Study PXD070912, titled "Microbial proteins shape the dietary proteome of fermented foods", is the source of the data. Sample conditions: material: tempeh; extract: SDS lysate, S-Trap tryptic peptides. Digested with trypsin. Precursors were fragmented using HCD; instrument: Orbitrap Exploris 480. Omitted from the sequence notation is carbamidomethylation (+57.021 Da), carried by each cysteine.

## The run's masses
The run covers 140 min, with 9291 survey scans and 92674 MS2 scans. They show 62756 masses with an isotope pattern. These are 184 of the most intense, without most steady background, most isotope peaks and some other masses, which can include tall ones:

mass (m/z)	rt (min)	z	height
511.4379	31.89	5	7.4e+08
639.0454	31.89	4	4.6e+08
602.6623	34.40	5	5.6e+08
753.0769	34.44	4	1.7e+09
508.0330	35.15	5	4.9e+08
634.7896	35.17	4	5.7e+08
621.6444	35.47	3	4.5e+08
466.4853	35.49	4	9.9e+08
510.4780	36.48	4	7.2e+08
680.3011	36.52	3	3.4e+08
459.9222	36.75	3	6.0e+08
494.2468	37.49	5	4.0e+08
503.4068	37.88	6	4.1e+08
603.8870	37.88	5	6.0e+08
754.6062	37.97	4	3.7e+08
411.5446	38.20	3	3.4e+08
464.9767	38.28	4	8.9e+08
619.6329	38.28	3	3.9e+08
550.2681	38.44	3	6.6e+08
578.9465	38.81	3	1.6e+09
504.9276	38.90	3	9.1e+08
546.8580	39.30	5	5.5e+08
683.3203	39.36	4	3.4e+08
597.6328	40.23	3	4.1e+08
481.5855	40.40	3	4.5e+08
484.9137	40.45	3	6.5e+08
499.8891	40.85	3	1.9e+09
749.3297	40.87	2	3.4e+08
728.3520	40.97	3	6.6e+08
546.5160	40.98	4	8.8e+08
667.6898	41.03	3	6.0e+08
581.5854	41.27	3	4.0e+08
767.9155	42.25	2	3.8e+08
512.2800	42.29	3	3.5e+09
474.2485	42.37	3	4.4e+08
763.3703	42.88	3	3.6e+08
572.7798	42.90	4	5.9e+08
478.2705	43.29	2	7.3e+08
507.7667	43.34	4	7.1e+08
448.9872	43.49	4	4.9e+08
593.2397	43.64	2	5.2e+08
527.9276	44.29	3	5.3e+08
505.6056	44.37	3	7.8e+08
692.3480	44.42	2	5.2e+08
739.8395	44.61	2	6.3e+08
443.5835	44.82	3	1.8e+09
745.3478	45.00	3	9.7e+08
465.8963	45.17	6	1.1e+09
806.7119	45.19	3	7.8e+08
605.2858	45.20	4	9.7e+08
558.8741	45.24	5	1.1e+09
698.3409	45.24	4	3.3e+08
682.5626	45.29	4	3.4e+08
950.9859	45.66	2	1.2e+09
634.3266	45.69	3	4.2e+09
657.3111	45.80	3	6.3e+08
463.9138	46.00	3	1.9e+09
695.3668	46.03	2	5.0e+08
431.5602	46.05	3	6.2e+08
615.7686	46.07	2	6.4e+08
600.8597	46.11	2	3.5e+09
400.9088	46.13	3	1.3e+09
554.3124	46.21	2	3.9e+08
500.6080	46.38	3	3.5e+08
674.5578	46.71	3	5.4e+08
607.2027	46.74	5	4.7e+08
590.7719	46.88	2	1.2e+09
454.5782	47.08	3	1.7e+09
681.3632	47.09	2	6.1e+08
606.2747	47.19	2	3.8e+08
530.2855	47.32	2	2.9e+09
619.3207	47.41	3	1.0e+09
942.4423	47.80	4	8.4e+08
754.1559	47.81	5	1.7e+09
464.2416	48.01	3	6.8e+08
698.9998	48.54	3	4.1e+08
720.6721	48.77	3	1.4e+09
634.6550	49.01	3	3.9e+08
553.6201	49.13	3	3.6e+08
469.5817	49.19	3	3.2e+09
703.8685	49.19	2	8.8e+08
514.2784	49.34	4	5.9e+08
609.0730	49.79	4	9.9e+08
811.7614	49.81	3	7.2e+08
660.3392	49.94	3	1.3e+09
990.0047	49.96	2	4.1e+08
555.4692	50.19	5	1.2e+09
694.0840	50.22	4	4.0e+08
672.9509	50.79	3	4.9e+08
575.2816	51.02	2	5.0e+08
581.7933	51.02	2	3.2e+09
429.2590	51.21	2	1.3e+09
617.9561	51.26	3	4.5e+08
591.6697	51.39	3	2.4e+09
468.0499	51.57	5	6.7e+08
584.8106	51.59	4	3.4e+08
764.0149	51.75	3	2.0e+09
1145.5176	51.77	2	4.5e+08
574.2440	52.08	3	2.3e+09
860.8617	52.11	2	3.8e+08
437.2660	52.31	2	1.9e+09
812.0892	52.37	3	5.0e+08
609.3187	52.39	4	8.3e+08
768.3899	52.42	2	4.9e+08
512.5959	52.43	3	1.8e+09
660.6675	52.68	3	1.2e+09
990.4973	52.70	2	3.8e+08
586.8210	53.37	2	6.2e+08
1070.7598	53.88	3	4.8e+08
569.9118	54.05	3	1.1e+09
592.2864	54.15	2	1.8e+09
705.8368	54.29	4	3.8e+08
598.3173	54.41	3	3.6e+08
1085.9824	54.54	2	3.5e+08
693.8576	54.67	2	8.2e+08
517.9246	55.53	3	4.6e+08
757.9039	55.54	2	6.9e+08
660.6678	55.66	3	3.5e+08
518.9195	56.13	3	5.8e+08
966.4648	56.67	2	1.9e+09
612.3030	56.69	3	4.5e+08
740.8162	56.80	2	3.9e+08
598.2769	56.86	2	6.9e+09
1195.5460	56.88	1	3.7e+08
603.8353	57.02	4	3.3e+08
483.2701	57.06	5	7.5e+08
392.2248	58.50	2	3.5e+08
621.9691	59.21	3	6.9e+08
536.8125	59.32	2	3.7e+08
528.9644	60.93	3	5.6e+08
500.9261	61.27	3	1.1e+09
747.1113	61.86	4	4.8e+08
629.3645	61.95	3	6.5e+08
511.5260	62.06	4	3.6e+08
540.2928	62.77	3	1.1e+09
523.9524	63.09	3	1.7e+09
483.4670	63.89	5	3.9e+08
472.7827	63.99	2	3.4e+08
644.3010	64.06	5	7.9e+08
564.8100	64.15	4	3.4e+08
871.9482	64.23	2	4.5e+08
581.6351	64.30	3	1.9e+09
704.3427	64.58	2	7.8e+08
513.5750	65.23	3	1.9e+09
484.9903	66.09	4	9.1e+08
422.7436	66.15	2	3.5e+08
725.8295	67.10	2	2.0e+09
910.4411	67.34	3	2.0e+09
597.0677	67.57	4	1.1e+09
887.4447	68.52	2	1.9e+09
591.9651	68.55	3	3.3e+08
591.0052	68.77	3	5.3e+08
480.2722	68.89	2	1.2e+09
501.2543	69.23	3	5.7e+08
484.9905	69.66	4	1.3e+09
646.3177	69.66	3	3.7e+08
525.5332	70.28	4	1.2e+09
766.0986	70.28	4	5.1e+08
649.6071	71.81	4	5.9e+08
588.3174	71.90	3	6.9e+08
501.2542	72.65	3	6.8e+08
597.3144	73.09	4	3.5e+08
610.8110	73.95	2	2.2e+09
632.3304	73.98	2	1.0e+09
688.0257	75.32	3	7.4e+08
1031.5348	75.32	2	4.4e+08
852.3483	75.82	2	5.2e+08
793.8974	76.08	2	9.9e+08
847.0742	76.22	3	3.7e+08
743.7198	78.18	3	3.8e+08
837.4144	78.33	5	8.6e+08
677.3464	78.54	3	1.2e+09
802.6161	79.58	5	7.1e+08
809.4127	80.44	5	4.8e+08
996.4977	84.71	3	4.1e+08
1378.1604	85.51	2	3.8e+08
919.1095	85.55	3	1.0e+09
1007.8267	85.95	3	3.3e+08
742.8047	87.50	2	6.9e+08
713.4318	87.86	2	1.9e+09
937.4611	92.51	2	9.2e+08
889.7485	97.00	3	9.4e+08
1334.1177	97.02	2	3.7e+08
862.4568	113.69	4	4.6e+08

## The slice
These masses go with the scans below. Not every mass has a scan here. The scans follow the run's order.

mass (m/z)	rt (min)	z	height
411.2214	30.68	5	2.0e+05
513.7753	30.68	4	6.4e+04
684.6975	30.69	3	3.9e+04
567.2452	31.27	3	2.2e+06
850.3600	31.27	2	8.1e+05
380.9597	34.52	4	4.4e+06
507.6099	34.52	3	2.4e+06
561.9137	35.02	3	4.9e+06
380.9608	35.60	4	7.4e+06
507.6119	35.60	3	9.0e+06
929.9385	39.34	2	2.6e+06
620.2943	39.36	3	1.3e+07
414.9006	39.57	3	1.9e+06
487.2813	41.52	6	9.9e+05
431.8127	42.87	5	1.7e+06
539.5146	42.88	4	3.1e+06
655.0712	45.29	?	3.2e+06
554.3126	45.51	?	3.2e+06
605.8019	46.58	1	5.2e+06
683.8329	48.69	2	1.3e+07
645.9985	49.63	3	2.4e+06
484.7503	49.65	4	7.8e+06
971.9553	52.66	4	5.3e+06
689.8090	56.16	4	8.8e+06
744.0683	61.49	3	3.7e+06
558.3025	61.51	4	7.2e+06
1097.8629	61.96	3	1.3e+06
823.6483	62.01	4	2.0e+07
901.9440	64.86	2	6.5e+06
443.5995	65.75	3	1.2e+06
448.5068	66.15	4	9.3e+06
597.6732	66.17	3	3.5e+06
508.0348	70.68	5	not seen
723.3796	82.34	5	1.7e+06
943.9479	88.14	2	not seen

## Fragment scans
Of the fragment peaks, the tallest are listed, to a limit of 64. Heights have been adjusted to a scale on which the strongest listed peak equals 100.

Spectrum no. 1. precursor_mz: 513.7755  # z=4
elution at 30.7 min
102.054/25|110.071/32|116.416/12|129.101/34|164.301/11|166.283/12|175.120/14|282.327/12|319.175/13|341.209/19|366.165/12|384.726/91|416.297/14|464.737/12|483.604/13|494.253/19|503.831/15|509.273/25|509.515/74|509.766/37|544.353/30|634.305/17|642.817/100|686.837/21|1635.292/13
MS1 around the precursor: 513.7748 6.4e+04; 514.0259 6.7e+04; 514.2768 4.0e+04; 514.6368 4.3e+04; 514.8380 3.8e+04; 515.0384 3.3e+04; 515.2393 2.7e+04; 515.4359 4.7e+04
Peptide call: RGSRSQQQLQDSHQKIR (high)
Ion assignments: immonium H (110.071) | y1 (175.120) | y5²⁺ (341.209) | y6²⁺ (384.726) | y3 (416.297) | b8²⁺ (464.737) | precursor-H2O⁴⁺ (509.273) | precursor-NH3⁴⁺ (509.515) | precursor-NH3⁴⁺ M+1 (509.766) | y4 (544.353) | b11-NH3²⁺ (634.305) | b11²⁺ (642.817)

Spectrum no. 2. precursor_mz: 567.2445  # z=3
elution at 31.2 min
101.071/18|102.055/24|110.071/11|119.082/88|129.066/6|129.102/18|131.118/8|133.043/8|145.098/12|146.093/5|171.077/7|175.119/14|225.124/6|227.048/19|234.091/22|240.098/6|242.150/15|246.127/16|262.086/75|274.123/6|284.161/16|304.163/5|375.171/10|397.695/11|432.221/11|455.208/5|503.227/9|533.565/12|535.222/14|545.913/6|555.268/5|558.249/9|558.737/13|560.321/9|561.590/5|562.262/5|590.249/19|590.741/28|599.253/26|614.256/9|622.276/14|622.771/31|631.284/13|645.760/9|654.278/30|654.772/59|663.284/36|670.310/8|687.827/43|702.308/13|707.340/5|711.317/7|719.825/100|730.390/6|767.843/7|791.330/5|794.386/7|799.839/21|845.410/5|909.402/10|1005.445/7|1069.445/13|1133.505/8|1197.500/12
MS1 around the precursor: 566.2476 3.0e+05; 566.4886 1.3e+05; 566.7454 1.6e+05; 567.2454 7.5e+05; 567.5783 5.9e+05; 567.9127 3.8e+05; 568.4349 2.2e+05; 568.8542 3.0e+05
Peptide call: TCLQQCDSM(+15.99)KQER (very high)
Ion assignments: immonium Q (101.071) | immonium E (102.055) | immonium C(cam) (133.043) | y1 (175.119) | a2 (234.091) | internal LQ (242.150) | internal CL-CO (246.127) | b2 (262.086) | internal CL (274.123) | y2 (304.163) | b3 (375.171) | y6²⁺ (397.695) | y3 (432.221) | y7²⁺ (455.208) | b4 (503.227) | y12³⁺ (533.565) | y8²⁺ (535.222) | precursor-CH4SO³⁺ (545.913) | y4 (560.321) | y9-H2O²⁺ (590.249) | y9-NH3²⁺ (590.741) | y9²⁺ (599.253) | b5-NH3 (614.256) | b5 (631.284) | y10-H2O²⁺ (654.278) | y10-NH3²⁺ (654.772) | y10²⁺ (663.284) | y11-CH4SO²⁺ (687.827) | y11-NH3²⁺ (711.317) | y11²⁺ (719.825) | y6-CH4SO (730.390) | y12-CH4SO²⁺ (767.843) | b6 (791.330) | y6 (794.386) | y12²⁺ (799.839) | y7-CH4SO (845.410) | y7 (909.402) | y8-CH4SO (1005.445) | y8 (1069.445) | y9-CH4SO (1133.505) | y9 (1197.500)

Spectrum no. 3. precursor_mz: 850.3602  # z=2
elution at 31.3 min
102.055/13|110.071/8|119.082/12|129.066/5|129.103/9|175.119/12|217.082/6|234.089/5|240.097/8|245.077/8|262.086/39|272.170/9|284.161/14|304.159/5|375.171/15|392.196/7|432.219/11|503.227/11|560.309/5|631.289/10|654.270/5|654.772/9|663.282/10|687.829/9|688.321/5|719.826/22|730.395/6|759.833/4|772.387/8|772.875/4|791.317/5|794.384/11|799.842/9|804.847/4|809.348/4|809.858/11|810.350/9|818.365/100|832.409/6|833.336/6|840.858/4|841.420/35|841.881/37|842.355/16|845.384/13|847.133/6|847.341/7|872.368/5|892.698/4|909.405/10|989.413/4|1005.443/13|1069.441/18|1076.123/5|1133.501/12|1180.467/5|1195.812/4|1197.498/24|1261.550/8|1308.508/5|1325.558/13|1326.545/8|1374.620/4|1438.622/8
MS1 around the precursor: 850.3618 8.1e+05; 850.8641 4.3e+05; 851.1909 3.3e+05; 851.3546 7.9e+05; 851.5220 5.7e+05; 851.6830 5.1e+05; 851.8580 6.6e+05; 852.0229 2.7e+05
Same neutral mass as scan 2, in a different charge state and at about the same time. Recurring here: scan 2's y4, y6, y7, y8, y9, y10²⁺, y11²⁺ and y12²⁺.
Peptide call: TCLQQCDSM(+15.99)KQER (very high)
Ion assignments: immonium E (102.055) | y1 (175.119) | a2 (234.089) | b2 (262.086) | y2 (304.159) | b3 (375.171) | y3 (432.219) | b4 (503.227) | y4 (560.309) | b5 (631.289) | y10-H2O²⁺ (654.270) | y10-NH3²⁺ (654.772) | y10²⁺ (663.282) | y11-CH4SO²⁺ (687.829) | y11²⁺ (719.826) | b6 (791.317) | y6 (794.384) | y12²⁺ (799.842) | precursor-CH4SO²⁺ (818.365) | y7 (909.405) | y8-CH4SO (1005.443) | y8 (1069.441) | y9-CH4SO (1133.501) | y9-NH3 (1180.467) | y9 (1197.498) | y10 (1325.558) | y11 (1438.622)

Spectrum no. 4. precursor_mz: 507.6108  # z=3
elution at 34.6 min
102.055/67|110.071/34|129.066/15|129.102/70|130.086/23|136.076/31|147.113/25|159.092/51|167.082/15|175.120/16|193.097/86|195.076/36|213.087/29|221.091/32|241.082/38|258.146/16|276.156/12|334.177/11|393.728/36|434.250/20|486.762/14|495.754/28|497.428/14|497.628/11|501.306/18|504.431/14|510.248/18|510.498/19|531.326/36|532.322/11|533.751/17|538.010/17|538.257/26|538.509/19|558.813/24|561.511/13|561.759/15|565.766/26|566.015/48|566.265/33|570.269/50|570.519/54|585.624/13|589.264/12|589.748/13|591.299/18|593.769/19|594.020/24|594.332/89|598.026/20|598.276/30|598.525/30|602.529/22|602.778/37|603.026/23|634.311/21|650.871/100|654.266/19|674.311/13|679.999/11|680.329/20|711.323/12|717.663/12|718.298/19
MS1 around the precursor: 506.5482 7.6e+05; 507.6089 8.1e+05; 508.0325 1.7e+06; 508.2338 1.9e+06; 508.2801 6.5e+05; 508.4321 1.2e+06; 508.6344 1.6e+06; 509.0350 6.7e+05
Peptide call: GYLADKARDVKER (very high)
Ion assignments: immonium E (102.055) | immonium Y (136.076) | y1 (175.120) | a2 (193.097) | b2 (221.091) | b3 (334.177) | y11³⁺ (434.250) | b9²⁺ (495.754) | y4 (531.326) | y9²⁺ (558.813) | y10²⁺ (594.332) | y11²⁺ (650.871)

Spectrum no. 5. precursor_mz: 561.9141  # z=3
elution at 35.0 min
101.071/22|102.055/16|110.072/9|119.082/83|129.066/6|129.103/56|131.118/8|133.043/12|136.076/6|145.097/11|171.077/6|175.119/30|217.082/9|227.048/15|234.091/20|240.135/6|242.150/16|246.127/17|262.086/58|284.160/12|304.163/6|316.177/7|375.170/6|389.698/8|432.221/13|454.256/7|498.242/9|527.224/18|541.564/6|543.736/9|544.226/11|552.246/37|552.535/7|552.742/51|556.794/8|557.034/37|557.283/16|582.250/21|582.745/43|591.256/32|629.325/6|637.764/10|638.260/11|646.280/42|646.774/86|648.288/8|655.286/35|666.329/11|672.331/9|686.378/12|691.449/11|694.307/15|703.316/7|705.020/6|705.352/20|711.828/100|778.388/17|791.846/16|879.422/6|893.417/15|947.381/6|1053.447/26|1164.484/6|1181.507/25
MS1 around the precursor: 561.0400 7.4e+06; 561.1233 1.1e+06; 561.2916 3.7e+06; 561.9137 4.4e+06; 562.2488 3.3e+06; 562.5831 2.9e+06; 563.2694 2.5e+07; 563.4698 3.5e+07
Against scan 3, this peptide measures about 15.99 Da lighter. Shared peaks include scan 3's b2, b3, y1, y2 and y3. Shifted by that mass, divided by the ion's charge: scan 3's y6 to 778.388, y7 to 893.417, y8 to 1053.447, y9 to 1181.507, y10²⁺ to 655.286.
Peptide call: TCLQQCDSMKQER (very high)
Ion assignments: immonium Q (101.071) | immonium E (102.055) | immonium C(cam) (133.043) | y1 (175.119) | a2 (234.091) | internal LQ (242.150) | b2 (262.086) | y2 (304.163) | b3 (375.170) | y6²⁺ (389.698) | y3 (432.221) | y8²⁺ (527.224) | y9-H2O²⁺ (582.250) | y9-NH3²⁺ (582.745) | y9²⁺ (591.256) | y10-H2O²⁺ (646.280) | y10-NH3²⁺ (646.774) | y10²⁺ (655.286) | y11-NH3²⁺ (703.316) | y11²⁺ (711.828) | y6 (778.388) | y12²⁺ (791.846) | y7 (893.417) | y8 (1053.447) | y9-NH3 (1164.484) | y9 (1181.507)

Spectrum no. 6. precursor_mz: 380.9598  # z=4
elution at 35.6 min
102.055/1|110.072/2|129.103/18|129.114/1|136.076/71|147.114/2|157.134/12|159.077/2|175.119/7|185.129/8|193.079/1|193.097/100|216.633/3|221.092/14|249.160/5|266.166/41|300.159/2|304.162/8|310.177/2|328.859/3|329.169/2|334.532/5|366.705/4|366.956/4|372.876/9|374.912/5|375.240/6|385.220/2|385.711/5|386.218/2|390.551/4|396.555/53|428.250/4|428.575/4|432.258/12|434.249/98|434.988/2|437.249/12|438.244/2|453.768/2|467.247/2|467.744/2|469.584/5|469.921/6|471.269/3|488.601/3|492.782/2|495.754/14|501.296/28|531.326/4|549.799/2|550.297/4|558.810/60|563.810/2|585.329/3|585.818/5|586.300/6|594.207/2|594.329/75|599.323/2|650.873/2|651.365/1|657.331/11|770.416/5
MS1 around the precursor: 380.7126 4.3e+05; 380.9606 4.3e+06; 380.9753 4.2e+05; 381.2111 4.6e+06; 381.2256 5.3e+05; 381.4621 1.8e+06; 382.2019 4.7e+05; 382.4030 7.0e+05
The same neutral mass as scan 4, at another charge. Shared peaks include scan 4's b2, b9²⁺, y1, y4, y9²⁺, y10²⁺, y11²⁺ and y11³⁺.
Peptide call: GYLADKARDVKER (very high)
Ion assignments: immonium E (102.055) | immonium R (129.114) | immonium Y (136.076) | internal LA-CO (157.134) | y1 (175.119) | internal LA (185.129) | a2 (193.097) | y3²⁺ (216.633) | b2 (221.092) | y4²⁺ (266.166) | y2 (304.162) | y8³⁺ (334.532) | y12⁴⁺ (366.705) | y12⁴⁺ M+1 (366.956) | y9³⁺ (372.876) | y10³⁺ (396.555) | internal LADK (428.250) | y3 (432.258) | y11³⁺ (434.249) | y7²⁺ (437.249) | b8²⁺ (438.244) | internal DKAR (471.269) | y12³⁺ (488.601) | y8-NH3²⁺ (492.782) | b9²⁺ (495.754) | y8²⁺ (501.296) | y4 (531.326) | y9-H2O²⁺ (549.799) | y9-NH3²⁺ (550.297) | y9²⁺ (558.810) | y10-H2O²⁺ (585.329) | y10-NH3²⁺ (585.818) | y10²⁺ (594.329) | y11²⁺ (650.873)

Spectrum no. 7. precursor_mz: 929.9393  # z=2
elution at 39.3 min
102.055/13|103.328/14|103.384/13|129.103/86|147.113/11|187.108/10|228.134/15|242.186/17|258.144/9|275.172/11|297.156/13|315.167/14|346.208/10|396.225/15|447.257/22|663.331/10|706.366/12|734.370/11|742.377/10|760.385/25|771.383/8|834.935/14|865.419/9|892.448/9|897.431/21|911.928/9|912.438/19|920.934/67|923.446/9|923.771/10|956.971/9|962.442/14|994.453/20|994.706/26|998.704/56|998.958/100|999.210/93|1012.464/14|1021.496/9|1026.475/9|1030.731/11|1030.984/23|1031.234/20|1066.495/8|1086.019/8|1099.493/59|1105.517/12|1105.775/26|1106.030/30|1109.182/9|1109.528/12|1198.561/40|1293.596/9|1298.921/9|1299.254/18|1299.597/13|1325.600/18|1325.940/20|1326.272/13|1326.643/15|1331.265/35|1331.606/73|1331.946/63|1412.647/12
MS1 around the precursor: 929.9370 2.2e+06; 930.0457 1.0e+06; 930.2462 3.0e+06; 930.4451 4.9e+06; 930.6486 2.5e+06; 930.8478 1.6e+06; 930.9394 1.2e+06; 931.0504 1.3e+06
Peptide call: ESTTNKVSDYATDTAQK (very high)
Ion assignments: a1 (102.055) | y1-H2O (129.103) | y1 (147.113) | y2-NH3 (258.144) | y2 (275.172) | y3 (346.208) | y4 (447.257) | y6 (663.331) | y7 (734.370) | b7-H2O (742.377) | b7 (760.385) | y14²⁺ (771.383) | y16²⁺ (865.419) | y8 (897.431) | precursor-H2O²⁺ (920.934) | b9 (962.442) | y9-H2O (994.453) | y9 (1012.464) | y10 (1099.493) | y11 (1198.561)

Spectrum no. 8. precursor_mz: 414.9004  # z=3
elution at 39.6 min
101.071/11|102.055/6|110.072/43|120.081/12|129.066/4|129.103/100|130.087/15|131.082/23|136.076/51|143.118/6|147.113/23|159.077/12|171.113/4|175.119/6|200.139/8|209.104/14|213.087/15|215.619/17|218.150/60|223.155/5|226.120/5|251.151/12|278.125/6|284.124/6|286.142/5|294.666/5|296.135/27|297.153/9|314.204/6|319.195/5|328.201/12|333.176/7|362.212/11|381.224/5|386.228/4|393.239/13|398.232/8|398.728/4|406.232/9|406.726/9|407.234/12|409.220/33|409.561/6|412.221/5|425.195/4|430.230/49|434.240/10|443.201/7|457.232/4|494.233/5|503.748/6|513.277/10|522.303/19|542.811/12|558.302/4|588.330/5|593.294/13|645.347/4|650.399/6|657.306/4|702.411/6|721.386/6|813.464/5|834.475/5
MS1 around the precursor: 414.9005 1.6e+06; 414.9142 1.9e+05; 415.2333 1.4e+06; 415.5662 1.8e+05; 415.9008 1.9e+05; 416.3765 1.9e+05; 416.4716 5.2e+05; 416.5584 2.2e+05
Peptide call: SAHLLKYPDAK (very high)
Ion assignments: immonium H (110.072) | y1-H2O (129.103) | y1-NH3 (130.087) | a2 (131.082) | immonium Y (136.076) | y1 (147.113) | b2 (159.077) | y2-H2O (200.139) | internal AH (209.104) | internal PD (213.087) | y4²⁺ (215.619) | y2 (218.150) | internal HL-CO (223.155) | internal HL (251.151) | b3-H2O (278.125) | internal PDA (284.124) | b3 (296.135) | y5²⁺ (297.153) | y3 (333.176) | y9³⁺ (362.212) | a4 (381.224) | b7-H2O²⁺ (398.232) | b7²⁺ (407.234) | b4 (409.220) | y4-H2O (412.221) | y4 (430.230) | b9²⁺ (513.277) | b5 (522.303) | y9²⁺ (542.811) | y5 (593.294) | b6 (650.399) | y6 (721.386) | b7 (813.464) | y7 (834.475)

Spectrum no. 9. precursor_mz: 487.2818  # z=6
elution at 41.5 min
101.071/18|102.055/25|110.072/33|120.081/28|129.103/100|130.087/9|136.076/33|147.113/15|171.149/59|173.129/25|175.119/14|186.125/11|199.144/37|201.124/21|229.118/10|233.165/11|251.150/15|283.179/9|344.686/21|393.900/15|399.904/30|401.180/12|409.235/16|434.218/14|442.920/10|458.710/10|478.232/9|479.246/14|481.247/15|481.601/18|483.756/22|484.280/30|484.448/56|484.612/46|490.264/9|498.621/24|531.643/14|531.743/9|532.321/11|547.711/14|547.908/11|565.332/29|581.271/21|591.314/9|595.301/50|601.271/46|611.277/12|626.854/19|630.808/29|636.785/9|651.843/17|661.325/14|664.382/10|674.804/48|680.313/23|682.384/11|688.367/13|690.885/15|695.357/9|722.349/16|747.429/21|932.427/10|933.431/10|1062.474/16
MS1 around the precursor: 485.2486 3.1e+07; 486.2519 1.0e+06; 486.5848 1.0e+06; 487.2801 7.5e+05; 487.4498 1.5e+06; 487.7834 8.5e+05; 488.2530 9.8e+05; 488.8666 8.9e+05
Peptide call: GKKDQDKKPSITVIQGPKPGKPTDLSR (high)
Ion assignments: immonium Q (101.071) | y1 (175.119) | b2 (186.125) | internal GPK (283.179) | y6²⁺ (344.686) | b11³⁺ (409.235) | b12³⁺ (442.920) | precursor-H2O⁶⁺ (484.280) | precursor-NH3⁶⁺ (484.448) | precursor-NH3⁶⁺ M+1 (484.612) | y4 (490.264) | y14³⁺ (498.621) | y15³⁺ (531.643) | y16³⁺ (565.332) | y5 (591.314) | y12²⁺ (626.854) | y19³⁺ (664.382) | y6 (688.367) | y13²⁺ (690.885) | y14²⁺ (747.429)

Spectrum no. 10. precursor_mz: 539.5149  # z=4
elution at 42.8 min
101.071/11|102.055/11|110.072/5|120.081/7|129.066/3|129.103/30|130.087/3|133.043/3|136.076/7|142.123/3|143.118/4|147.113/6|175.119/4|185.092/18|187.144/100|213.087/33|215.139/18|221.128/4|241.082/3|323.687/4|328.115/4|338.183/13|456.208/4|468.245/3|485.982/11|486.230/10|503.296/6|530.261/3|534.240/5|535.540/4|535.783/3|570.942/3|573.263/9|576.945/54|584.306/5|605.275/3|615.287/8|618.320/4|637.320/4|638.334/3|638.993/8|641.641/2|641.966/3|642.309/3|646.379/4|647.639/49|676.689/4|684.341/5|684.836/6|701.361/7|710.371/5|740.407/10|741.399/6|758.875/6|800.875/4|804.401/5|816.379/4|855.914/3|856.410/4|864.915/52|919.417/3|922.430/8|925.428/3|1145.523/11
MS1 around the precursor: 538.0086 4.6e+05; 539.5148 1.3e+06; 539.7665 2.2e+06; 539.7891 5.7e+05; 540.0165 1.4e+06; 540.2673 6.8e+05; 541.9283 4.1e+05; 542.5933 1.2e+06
Peptide call: TIPDPDDKKPEDWDERAK (very high)
Ion assignments: immonium E (102.055) | y1-H2O (129.103) | y1-NH3 (130.087) | y1 (147.113) | internal PD-CO (185.092) | a2 (187.144) | internal PD (213.087) | b2 (215.139) | internal DPD (328.115) | internal PDDK (456.208) | y16⁴⁺ (485.982) | y16⁴⁺ M+1 (486.230) | y4 (503.296) | y9²⁺ (573.263) | y14³⁺ (576.945) | internal PDDKK (584.306) | y15³⁺ (615.287) | y5 (618.320) | y10²⁺ (637.320) | y16³⁺ (647.639) | y11²⁺ (701.361) | y12²⁺ (758.875) | y6 (804.401) | y14-H2O²⁺ (855.914) | y14-H2O²⁺ M+1 (856.410) | y14²⁺ (864.915) | y15²⁺ (922.430) | y9 (1145.523)

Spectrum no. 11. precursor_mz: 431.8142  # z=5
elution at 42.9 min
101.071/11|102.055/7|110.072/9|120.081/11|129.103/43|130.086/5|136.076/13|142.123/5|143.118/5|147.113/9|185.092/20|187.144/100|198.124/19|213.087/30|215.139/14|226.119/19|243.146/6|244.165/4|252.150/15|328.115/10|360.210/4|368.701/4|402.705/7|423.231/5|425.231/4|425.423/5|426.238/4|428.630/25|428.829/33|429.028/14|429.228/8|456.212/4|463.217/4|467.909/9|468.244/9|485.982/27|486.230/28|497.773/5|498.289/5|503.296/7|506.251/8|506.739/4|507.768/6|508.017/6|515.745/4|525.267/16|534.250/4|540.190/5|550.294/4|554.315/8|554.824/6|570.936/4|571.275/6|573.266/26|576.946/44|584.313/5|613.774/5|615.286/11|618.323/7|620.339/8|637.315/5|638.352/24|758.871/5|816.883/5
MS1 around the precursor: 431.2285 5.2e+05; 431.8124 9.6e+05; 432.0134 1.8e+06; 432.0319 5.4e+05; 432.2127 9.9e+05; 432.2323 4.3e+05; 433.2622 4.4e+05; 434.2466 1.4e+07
Same neutral mass as scan 10, at another charge and at about the same time. The peaks in common include scan 10's y1, y4, y5, y9²⁺, y10²⁺, y12²⁺, y14³⁺ and y15³⁺.
Peptide call: TIPDPDDKKPEDWDERAK (very high)
Ion assignments: immonium E (102.055) | y1-H2O (129.103) | y1-NH3 (130.086) | y1 (147.113) | a2 (187.144) | b2 (215.139) | y4-H2O²⁺ (243.146) | y4²⁺ (252.150) | internal DPD (328.115) | y6²⁺ (402.705) | internal PDDK (456.212) | y11³⁺ (467.909) | y11³⁺ M+1 (468.244) | y4 (503.296) | y12³⁺ (506.251) | y9²⁺ (573.266) | y14³⁺ (576.946) | y15³⁺ (615.286) | y5 (618.323) | y10²⁺ (637.315) | y12²⁺ (758.871)

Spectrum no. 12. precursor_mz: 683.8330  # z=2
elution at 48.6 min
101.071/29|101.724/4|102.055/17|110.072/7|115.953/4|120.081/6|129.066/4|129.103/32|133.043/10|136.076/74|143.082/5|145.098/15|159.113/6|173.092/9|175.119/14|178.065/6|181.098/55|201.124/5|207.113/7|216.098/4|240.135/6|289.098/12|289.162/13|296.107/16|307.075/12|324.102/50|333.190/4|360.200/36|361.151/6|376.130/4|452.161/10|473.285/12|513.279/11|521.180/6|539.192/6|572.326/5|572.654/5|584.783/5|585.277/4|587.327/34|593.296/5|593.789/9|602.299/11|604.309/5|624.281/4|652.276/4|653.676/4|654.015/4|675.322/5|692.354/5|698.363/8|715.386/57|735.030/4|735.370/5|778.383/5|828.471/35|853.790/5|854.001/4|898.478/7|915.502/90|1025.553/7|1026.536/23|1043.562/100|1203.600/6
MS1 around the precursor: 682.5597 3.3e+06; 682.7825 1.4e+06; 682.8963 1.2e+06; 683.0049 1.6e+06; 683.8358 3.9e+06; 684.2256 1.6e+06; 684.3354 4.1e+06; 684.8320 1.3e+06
Peptide call: YCQSLQNIANR (very high)
Ion assignments: immonium Q (101.071) | immonium C(cam) (133.043) | immonium Y (136.076) | y1 (175.119) | internal SL (201.124) | internal QS (216.098) | internal CQ (289.098) | y2 (289.162) | a2 (296.107) | b2 (324.102) | y3 (360.200) | internal CQS (376.130) | b3 (452.161) | y4 (473.285) | y9-H2O²⁺ (513.279) | b4-H2O (521.180) | b4 (539.192) | y5 (587.327) | y10-H2O²⁺ (593.296) | y10-NH3²⁺ (593.789) | y10²⁺ (602.299) | a5 (624.281) | b5 (652.276) | precursor-NH3²⁺ (675.322) | y6-NH3 (698.363) | y6 (715.386) | y7 (828.471) | y8-NH3 (898.478) | y8 (915.502) | y9-H2O (1025.553) | y9-NH3 (1026.536) | y9 (1043.562) | y10 (1203.600)

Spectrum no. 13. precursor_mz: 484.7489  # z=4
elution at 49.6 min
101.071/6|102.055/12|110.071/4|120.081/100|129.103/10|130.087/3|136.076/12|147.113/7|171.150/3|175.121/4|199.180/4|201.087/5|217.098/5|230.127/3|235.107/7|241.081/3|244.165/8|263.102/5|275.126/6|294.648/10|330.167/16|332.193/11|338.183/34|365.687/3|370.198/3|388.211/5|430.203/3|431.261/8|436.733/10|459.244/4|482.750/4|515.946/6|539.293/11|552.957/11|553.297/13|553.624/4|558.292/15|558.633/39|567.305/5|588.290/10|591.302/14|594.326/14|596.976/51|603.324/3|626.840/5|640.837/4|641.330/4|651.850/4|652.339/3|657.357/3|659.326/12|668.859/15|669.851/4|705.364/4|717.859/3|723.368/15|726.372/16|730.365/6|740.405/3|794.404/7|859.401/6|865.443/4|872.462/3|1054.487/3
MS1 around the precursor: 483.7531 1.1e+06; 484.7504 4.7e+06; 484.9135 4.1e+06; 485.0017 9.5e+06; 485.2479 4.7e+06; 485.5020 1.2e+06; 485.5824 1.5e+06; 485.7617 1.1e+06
Peptide call: FN(+0.98)QRSPQLQNLRDYR (high)
Ion assignments: immonium Q (101.071) | immonium F (120.081) | immonium Y (136.076) | y1 (175.121) | a2 (235.107) | b2 (263.102) | y2 (338.183) | b7²⁺ (430.203) | y7²⁺ (482.750) | y12³⁺ (515.946) | y8²⁺ (539.293) | y13³⁺ (558.633) | y4-H2O (591.302) | y9-H2O²⁺ (594.326) | y14³⁺ (596.976) | y9²⁺ (603.324) | y10²⁺ (651.850) | y5-NH3 (705.364) | b7 (859.401)

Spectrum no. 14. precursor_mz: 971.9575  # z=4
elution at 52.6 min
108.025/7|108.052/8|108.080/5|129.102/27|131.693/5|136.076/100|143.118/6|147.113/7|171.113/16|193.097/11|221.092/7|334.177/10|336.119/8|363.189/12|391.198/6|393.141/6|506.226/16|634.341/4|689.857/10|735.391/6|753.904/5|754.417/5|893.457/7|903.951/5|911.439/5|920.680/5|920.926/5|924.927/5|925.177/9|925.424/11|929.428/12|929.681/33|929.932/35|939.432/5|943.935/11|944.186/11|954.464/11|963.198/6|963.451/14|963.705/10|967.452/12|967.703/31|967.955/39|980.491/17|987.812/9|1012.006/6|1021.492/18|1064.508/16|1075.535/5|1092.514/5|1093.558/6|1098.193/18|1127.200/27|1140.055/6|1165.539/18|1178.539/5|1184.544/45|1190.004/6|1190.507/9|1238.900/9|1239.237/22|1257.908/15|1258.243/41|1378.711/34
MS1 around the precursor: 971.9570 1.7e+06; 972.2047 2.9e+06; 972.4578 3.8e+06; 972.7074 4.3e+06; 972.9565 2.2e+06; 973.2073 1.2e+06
Peptide call: LGYGDSTETTQTSHQEQNTGNEKPSTISSATSAITDK (very high)
Ion assignments: y1-H2O (129.102) | immonium Y (136.076) | a2 (143.118) | y1 (147.113) | b2 (171.113) | internal GY-CO (193.097) | internal GY (221.092) | b3 (334.177) | internal YGD (336.119) | y3 (363.189) | b4 (391.198) | internal GYGD (393.141) | b5 (506.226) | y6 (634.341) | y14²⁺ (689.857) | y7 (735.391) | y15²⁺ (753.904) | y9 (893.457) | y18²⁺ (903.951) | y26³⁺ (911.439) | y35⁴⁺ (929.428) | y35⁴⁺ M+1 (929.681) | y35⁴⁺ M+2 (929.932) | precursor-H2O⁴⁺ (967.452) | precursor-NH3⁴⁺ (967.703) | precursor-NH3⁴⁺ M+1 (967.955) | y10 (980.491) | y28³⁺ (987.812) | y29³⁺ (1021.492) | y30³⁺ (1064.508) | y21²⁺ (1075.535) | y31³⁺ (1098.193) | y32³⁺ (1127.200) | y22²⁺ (1140.055) | y33³⁺ (1165.539) | y34³⁺ (1184.544) | b22²⁺ (1190.004) | b22²⁺ M+1 (1190.507) | y35³⁺ (1238.900) | y35³⁺ M+1 (1239.237) | y36³⁺ (1257.908) | y36³⁺ M+1 (1258.243) | y14 (1378.711)

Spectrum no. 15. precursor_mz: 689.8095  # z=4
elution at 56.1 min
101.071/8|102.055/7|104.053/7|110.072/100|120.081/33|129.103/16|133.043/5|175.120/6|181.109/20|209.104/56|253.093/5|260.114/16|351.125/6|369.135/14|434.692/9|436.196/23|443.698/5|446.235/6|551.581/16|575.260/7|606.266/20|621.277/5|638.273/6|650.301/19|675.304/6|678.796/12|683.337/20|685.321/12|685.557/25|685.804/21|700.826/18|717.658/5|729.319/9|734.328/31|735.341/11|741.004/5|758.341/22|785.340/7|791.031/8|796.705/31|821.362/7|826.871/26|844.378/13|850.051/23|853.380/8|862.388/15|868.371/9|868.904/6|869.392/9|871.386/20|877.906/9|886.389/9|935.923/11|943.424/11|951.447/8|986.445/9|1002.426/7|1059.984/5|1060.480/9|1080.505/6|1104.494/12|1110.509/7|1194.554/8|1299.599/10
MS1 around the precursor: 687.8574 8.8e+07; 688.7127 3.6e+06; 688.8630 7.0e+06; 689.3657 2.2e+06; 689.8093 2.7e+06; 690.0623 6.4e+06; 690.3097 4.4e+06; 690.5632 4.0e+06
Peptide call: HACPATFTFAHDTPSLMHQCSSPR (very high)
Ion assignments: immonium Q (101.071) | immonium M (104.053) | immonium H (110.072) | immonium F (120.081) | immonium C(cam) (133.043) | y1 (175.120) | a2 (181.109) | b2 (209.104) | internal HD (253.093) | b5-H2O²⁺ (260.114) | b3-H2O (351.125) | b3 (369.135) | b8-H2O²⁺ (434.692) | y7²⁺ (436.196) | b8²⁺ (443.698) | y4 (446.235) | y14³⁺ (551.581) | y15³⁺ (575.260) | y5 (606.266) | b11²⁺ (621.277) | b6 (638.273) | y11²⁺ (650.301) | b12²⁺ (678.796) | precursor-NH3⁴⁺ (685.557) | precursor-NH3⁴⁺ M+1 (685.804) | y12²⁺ (700.826) | b19³⁺ (717.658) | b13²⁺ (729.319) | y6 (734.328) | y13²⁺ (758.341) | b7 (785.340) | y21³⁺ (796.705) | b15²⁺ (821.362) | y14²⁺ (826.871) | y22³⁺ (850.051) | y7-H2O (853.380) | y15²⁺ (862.388) | b16-H2O²⁺ (868.904) | y7 (871.386) | b16²⁺ (877.906) | b8 (886.389) | y16²⁺ (935.923) | b17²⁺ (943.424) | y17²⁺ (986.445) | y8 (1002.426) | y18²⁺ (1059.984) | y18²⁺ M+1 (1060.480) | b10 (1104.494) | y19²⁺ (1110.509) | y21²⁺ (1194.554) | y11 (1299.599)

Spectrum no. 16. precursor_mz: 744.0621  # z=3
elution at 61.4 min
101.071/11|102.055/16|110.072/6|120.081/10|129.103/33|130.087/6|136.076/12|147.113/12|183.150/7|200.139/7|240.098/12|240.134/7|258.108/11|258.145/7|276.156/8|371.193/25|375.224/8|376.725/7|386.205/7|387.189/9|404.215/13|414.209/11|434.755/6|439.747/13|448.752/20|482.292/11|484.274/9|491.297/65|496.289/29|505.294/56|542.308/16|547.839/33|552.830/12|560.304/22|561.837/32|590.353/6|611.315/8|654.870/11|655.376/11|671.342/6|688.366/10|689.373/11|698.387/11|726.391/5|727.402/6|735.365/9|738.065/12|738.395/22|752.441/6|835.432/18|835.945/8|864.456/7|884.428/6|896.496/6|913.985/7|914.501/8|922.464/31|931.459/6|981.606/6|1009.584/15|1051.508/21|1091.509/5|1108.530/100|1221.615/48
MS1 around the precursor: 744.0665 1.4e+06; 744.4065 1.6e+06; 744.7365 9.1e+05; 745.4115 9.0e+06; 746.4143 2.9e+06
Peptide call: REQKPLGSIIGESFQGVQEK (very high)
Ion assignments: immonium Q (101.071) | immonium E (102.055) | immonium F (120.081) | y1-H2O (129.103) | y1-NH3 (130.087) | y1 (147.113) | internal EQ-H2O (240.098) | internal EQ (258.108) | y2-H2O (258.145) | y2 (276.156) | b6²⁺ (376.725) | y3-H2O (386.205) | y3-NH3 (387.189) | y3 (404.215) | b3 (414.209) | b8-H2O²⁺ (439.747) | b8²⁺ (448.752) | b9-H2O²⁺ (496.289) | b9²⁺ (505.294) | b4 (542.308) | b10-H2O²⁺ (552.830) | y5 (560.304) | b10²⁺ (561.837) | b11²⁺ (590.353) | y11²⁺ (611.315) | b12²⁺ (654.870) | b12²⁺ M+1 (655.376) | y6-NH3 (671.342) | y6 (688.366) | b13-H2O²⁺ (689.373) | b13²⁺ (698.387) | precursor-H2O³⁺ (738.065) | precursor-NH3³⁺ (738.395) | b6 (752.441) | y7 (835.432) | b15²⁺ (835.945) | b16²⁺ (864.456) | b8 (896.496) | y8 (922.464) | b9 (1009.584) | y9 (1051.508) | y10-NH3 (1091.509) | y10 (1108.530) | y11 (1221.615)

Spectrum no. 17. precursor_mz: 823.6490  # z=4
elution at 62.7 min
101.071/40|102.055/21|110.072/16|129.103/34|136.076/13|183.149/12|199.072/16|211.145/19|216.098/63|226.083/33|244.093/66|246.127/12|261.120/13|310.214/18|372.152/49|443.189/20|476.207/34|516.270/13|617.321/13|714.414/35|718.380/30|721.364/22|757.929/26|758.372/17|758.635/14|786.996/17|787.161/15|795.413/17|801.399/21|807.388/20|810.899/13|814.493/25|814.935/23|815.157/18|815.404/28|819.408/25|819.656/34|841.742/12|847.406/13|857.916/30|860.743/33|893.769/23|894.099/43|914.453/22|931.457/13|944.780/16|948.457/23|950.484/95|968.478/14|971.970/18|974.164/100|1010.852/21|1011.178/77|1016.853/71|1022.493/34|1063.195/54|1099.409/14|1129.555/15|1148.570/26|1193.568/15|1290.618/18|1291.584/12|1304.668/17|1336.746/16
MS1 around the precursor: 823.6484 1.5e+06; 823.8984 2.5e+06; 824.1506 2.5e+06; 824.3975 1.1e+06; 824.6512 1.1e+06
Peptide call: NEQAGLVGHQDVTDITGDHGVTVTETTFHGR (very high)
Ion assignments: immonium Q (101.071) | immonium E (102.055) | immonium H (110.072) | a2 (216.098) | b2-H2O (226.083) | b2 (244.093) | b3 (372.152) | b4 (443.189) | y4 (516.270) | y5 (617.321) | y13²⁺ (721.364) | y15²⁺ (807.388) | y23³⁺ (841.742) | y7 (847.406) | y16²⁺ (857.916) | y24³⁺ (860.743) | y25³⁺ (893.769) | y25³⁺ M+1 (894.099) | y17²⁺ (914.453) | y26³⁺ (931.457) | y8 (948.457) | y27³⁺ (950.484) | y18²⁺ (971.970) | y19²⁺ (1022.493) | y21²⁺ (1129.555) | y10 (1148.570) | y22²⁺ (1193.568) | y24²⁺ (1290.618) | y12 (1304.668)

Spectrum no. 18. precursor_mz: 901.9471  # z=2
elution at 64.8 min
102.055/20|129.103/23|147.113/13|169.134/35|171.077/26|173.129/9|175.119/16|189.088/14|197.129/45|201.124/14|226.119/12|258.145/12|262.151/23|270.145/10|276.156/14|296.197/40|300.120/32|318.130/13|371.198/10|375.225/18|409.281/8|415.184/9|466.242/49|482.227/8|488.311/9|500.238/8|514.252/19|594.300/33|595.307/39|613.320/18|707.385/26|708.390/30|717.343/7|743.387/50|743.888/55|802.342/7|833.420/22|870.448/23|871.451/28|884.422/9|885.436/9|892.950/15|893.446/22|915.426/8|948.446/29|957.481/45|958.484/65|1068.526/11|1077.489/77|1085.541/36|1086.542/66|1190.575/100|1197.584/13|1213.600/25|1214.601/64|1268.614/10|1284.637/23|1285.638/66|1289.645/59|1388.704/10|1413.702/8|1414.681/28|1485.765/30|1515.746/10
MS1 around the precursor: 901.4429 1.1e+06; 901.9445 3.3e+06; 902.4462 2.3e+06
Peptide call: TSEPVVIEDCGQIVEK (very high)
Ion assignments: immonium E (102.055) | y1-H2O (129.103) | y1 (147.113) | internal PV-CO (169.134) | b2-H2O (171.077) | b2 (189.088) | internal PV (197.129) | y2-H2O (258.145) | y2 (276.156) | internal PVV (296.197) | b3-H2O (300.120) | b3 (318.130) | y3 (375.225) | internal PVVI (409.281) | b4 (415.184) | y4 (488.311) | b5 (514.252) | b6-H2O (595.307) | b6 (613.320) | b7-H2O (708.390) | y13²⁺ (743.387) | y13²⁺ M+1 (743.888) | y7 (833.420) | precursor-H2O²⁺ (892.950) | precursor-H2O²⁺ M+1 (893.446) | y8 (948.446) | y9 (1077.489) | y10 (1190.575) | y11 (1289.645) | y12 (1388.704) | y13 (1485.765)

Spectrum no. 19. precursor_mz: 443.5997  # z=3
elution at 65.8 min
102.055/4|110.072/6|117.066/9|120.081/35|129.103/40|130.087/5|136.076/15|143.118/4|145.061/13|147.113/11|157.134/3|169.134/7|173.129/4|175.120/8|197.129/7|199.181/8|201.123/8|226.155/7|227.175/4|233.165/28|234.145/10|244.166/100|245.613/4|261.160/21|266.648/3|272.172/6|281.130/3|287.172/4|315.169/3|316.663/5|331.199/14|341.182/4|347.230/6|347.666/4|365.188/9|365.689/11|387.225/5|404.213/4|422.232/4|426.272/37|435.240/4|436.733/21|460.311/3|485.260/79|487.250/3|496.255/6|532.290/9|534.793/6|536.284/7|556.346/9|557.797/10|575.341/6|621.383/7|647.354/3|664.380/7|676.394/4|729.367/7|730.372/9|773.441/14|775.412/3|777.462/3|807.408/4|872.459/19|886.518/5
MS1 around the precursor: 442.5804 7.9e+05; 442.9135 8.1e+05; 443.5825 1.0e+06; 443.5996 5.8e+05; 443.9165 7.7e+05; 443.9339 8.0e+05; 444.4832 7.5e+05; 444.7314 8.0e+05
Peptide call: SGGIKLPTDIISK (very high)
Ion assignments: a2 (117.066) | y1-H2O (129.103) | y1-NH3 (130.087) | b2 (145.061) | y1 (147.113) | y2 (234.145) | a4 (287.172) | b4 (315.169) | y3 (347.230) | y7²⁺ (387.225) | b9²⁺ (435.240) | y4 (460.311) | b6 (556.346) | y5 (575.341) | y12²⁺ (621.383) | y6 (676.394) | y7 (773.441) | y8 (886.518)

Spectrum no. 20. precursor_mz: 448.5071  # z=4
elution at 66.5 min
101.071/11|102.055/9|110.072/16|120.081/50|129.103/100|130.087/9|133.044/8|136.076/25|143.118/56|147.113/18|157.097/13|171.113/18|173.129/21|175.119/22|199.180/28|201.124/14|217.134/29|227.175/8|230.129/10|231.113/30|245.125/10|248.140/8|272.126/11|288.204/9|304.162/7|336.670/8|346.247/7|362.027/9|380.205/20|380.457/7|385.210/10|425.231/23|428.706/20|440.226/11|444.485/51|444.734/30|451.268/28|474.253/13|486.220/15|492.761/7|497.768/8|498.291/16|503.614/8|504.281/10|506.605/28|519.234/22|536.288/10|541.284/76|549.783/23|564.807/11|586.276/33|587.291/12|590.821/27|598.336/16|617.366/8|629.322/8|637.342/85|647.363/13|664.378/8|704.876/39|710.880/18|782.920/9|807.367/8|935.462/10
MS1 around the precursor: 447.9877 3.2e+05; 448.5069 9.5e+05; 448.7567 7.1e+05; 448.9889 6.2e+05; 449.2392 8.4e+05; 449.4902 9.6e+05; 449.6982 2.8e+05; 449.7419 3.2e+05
Peptide call: IIGVDLVSSRFEEAKK (very high)
Ion assignments: immonium E (102.055) | immonium F (120.081) | y1-H2O (129.103) | y1-NH3 (130.087) | y1 (147.113) | a2 (199.180) | b2 (227.175) | internal GVD (272.126) | y3 (346.247) | internal IGVD (385.210) | y8²⁺ (497.768) | b5 (498.291) | y9²⁺ (541.284) | y10²⁺ (590.821) | y11²⁺ (647.363) | y12²⁺ (704.876) | y14²⁺ (782.920)

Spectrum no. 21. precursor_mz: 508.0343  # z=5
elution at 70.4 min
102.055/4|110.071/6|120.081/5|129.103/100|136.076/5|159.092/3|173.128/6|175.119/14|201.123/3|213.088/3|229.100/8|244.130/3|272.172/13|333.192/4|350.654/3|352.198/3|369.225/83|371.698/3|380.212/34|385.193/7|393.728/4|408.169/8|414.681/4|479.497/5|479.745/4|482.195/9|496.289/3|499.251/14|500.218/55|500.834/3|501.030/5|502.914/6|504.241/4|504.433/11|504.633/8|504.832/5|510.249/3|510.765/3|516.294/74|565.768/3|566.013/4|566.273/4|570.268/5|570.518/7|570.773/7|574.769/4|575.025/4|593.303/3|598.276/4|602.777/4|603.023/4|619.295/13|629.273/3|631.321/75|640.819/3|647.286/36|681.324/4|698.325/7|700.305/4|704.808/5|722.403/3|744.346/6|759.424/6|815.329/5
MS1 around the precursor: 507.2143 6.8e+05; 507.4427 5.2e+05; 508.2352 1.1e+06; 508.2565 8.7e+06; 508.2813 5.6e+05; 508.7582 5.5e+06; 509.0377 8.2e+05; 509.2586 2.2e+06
Peptide call: no peptide assigned

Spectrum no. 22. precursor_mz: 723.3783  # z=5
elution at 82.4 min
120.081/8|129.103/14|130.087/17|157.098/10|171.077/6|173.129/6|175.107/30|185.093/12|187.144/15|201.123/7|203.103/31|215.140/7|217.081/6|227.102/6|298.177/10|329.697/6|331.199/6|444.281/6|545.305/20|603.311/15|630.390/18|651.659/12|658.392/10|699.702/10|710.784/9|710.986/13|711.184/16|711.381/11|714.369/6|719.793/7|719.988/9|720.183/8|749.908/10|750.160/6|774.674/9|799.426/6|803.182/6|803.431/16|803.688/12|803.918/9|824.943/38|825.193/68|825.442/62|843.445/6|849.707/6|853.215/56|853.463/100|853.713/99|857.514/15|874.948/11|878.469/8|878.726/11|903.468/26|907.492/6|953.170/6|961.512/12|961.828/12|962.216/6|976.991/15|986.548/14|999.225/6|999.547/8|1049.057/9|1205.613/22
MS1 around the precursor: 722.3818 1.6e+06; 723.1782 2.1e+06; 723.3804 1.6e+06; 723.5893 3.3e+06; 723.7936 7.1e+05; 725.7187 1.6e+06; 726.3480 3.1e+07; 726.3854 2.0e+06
Peptide call: no peptide assigned

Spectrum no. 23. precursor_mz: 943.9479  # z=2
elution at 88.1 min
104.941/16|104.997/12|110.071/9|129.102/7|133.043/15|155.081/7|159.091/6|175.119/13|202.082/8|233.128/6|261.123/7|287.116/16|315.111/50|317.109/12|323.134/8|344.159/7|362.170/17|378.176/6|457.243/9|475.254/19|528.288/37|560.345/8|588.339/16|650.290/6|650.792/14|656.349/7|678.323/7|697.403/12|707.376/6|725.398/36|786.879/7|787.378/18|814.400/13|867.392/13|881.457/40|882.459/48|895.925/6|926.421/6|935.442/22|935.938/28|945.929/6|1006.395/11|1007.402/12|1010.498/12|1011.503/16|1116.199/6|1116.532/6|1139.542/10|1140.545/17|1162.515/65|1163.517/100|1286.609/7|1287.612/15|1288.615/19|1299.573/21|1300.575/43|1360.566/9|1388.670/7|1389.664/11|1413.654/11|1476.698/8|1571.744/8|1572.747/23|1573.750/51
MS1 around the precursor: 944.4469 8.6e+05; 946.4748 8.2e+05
Peptide call: PYTLLHPNSEEGLTCR (moderate)
Ion assignments: immonium H (110.071) | immonium C(cam) (133.043) | y1 (175.119) | a2 (233.128) | b2 (261.123) | b3-H2O (344.159) | b3 (362.170) | b4-H2O (457.243) | b4 (475.254) | a5 (560.345) | b5 (588.339) | y11²⁺ (650.290) | a6 (697.403) | b6 (725.398) | precursor-NH3²⁺ (935.442) | precursor-NH3²⁺ M+1 (935.938) | y10 (1162.515) | y11 (1299.573)

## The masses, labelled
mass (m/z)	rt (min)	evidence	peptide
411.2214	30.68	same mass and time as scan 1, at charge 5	RGSRSQQQLQDSHQKIR
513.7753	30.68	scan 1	RGSRSQQQLQDSHQKIR
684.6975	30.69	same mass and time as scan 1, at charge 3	RGSRSQQQLQDSHQKIR
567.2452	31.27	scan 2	TCLQQCDSM(+15.99)KQER
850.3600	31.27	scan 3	TCLQQCDSM(+15.99)KQER
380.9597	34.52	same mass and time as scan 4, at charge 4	GYLADKARDVKER
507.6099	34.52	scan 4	GYLADKARDVKER
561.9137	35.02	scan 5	TCLQQCDSMKQER
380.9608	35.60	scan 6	GYLADKARDVKER
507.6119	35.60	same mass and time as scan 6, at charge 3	GYLADKARDVKER
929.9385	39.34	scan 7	ESTTNKVSDYATDTAQK
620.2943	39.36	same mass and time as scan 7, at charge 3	ESTTNKVSDYATDTAQK
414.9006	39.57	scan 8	SAHLLKYPDAK
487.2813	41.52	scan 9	GKKDQDKKPSITVIQGPKPGKPTDLSR
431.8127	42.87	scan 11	TIPDPDDKKPEDWDERAK
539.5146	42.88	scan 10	TIPDPDDKKPEDWDERAK
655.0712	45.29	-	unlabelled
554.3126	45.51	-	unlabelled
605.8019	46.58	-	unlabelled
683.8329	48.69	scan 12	YCQSLQNIANR
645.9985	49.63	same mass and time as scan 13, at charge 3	FN(+0.98)QRSPQLQNLRDYR
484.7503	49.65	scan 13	FN(+0.98)QRSPQLQNLRDYR
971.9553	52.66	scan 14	LGYGDSTETTQTSHQEQNTGNEKPSTISSATSAITDK
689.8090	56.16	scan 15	HACPATFTFAHDTPSLMHQCSSPR
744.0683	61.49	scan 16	REQKPLGSIIGESFQGVQEK
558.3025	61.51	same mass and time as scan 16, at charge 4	REQKPLGSIIGESFQGVQEK
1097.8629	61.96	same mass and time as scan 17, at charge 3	NEQAGLVGHQDVTDITGDHGVTVTETTFHGR
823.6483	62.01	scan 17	NEQAGLVGHQDVTDITGDHGVTVTETTFHGR
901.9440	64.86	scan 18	TSEPVVIEDCGQIVEK
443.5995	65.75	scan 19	SGGIKLPTDIISK
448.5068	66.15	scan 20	IIGVDLVSSRFEEAKK
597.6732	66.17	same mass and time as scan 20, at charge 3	IIGVDLVSSRFEEAKK
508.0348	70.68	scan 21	unlabelled
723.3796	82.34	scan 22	unlabelled
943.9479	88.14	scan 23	PYTLLHPNSEEGLTCR (uncertain)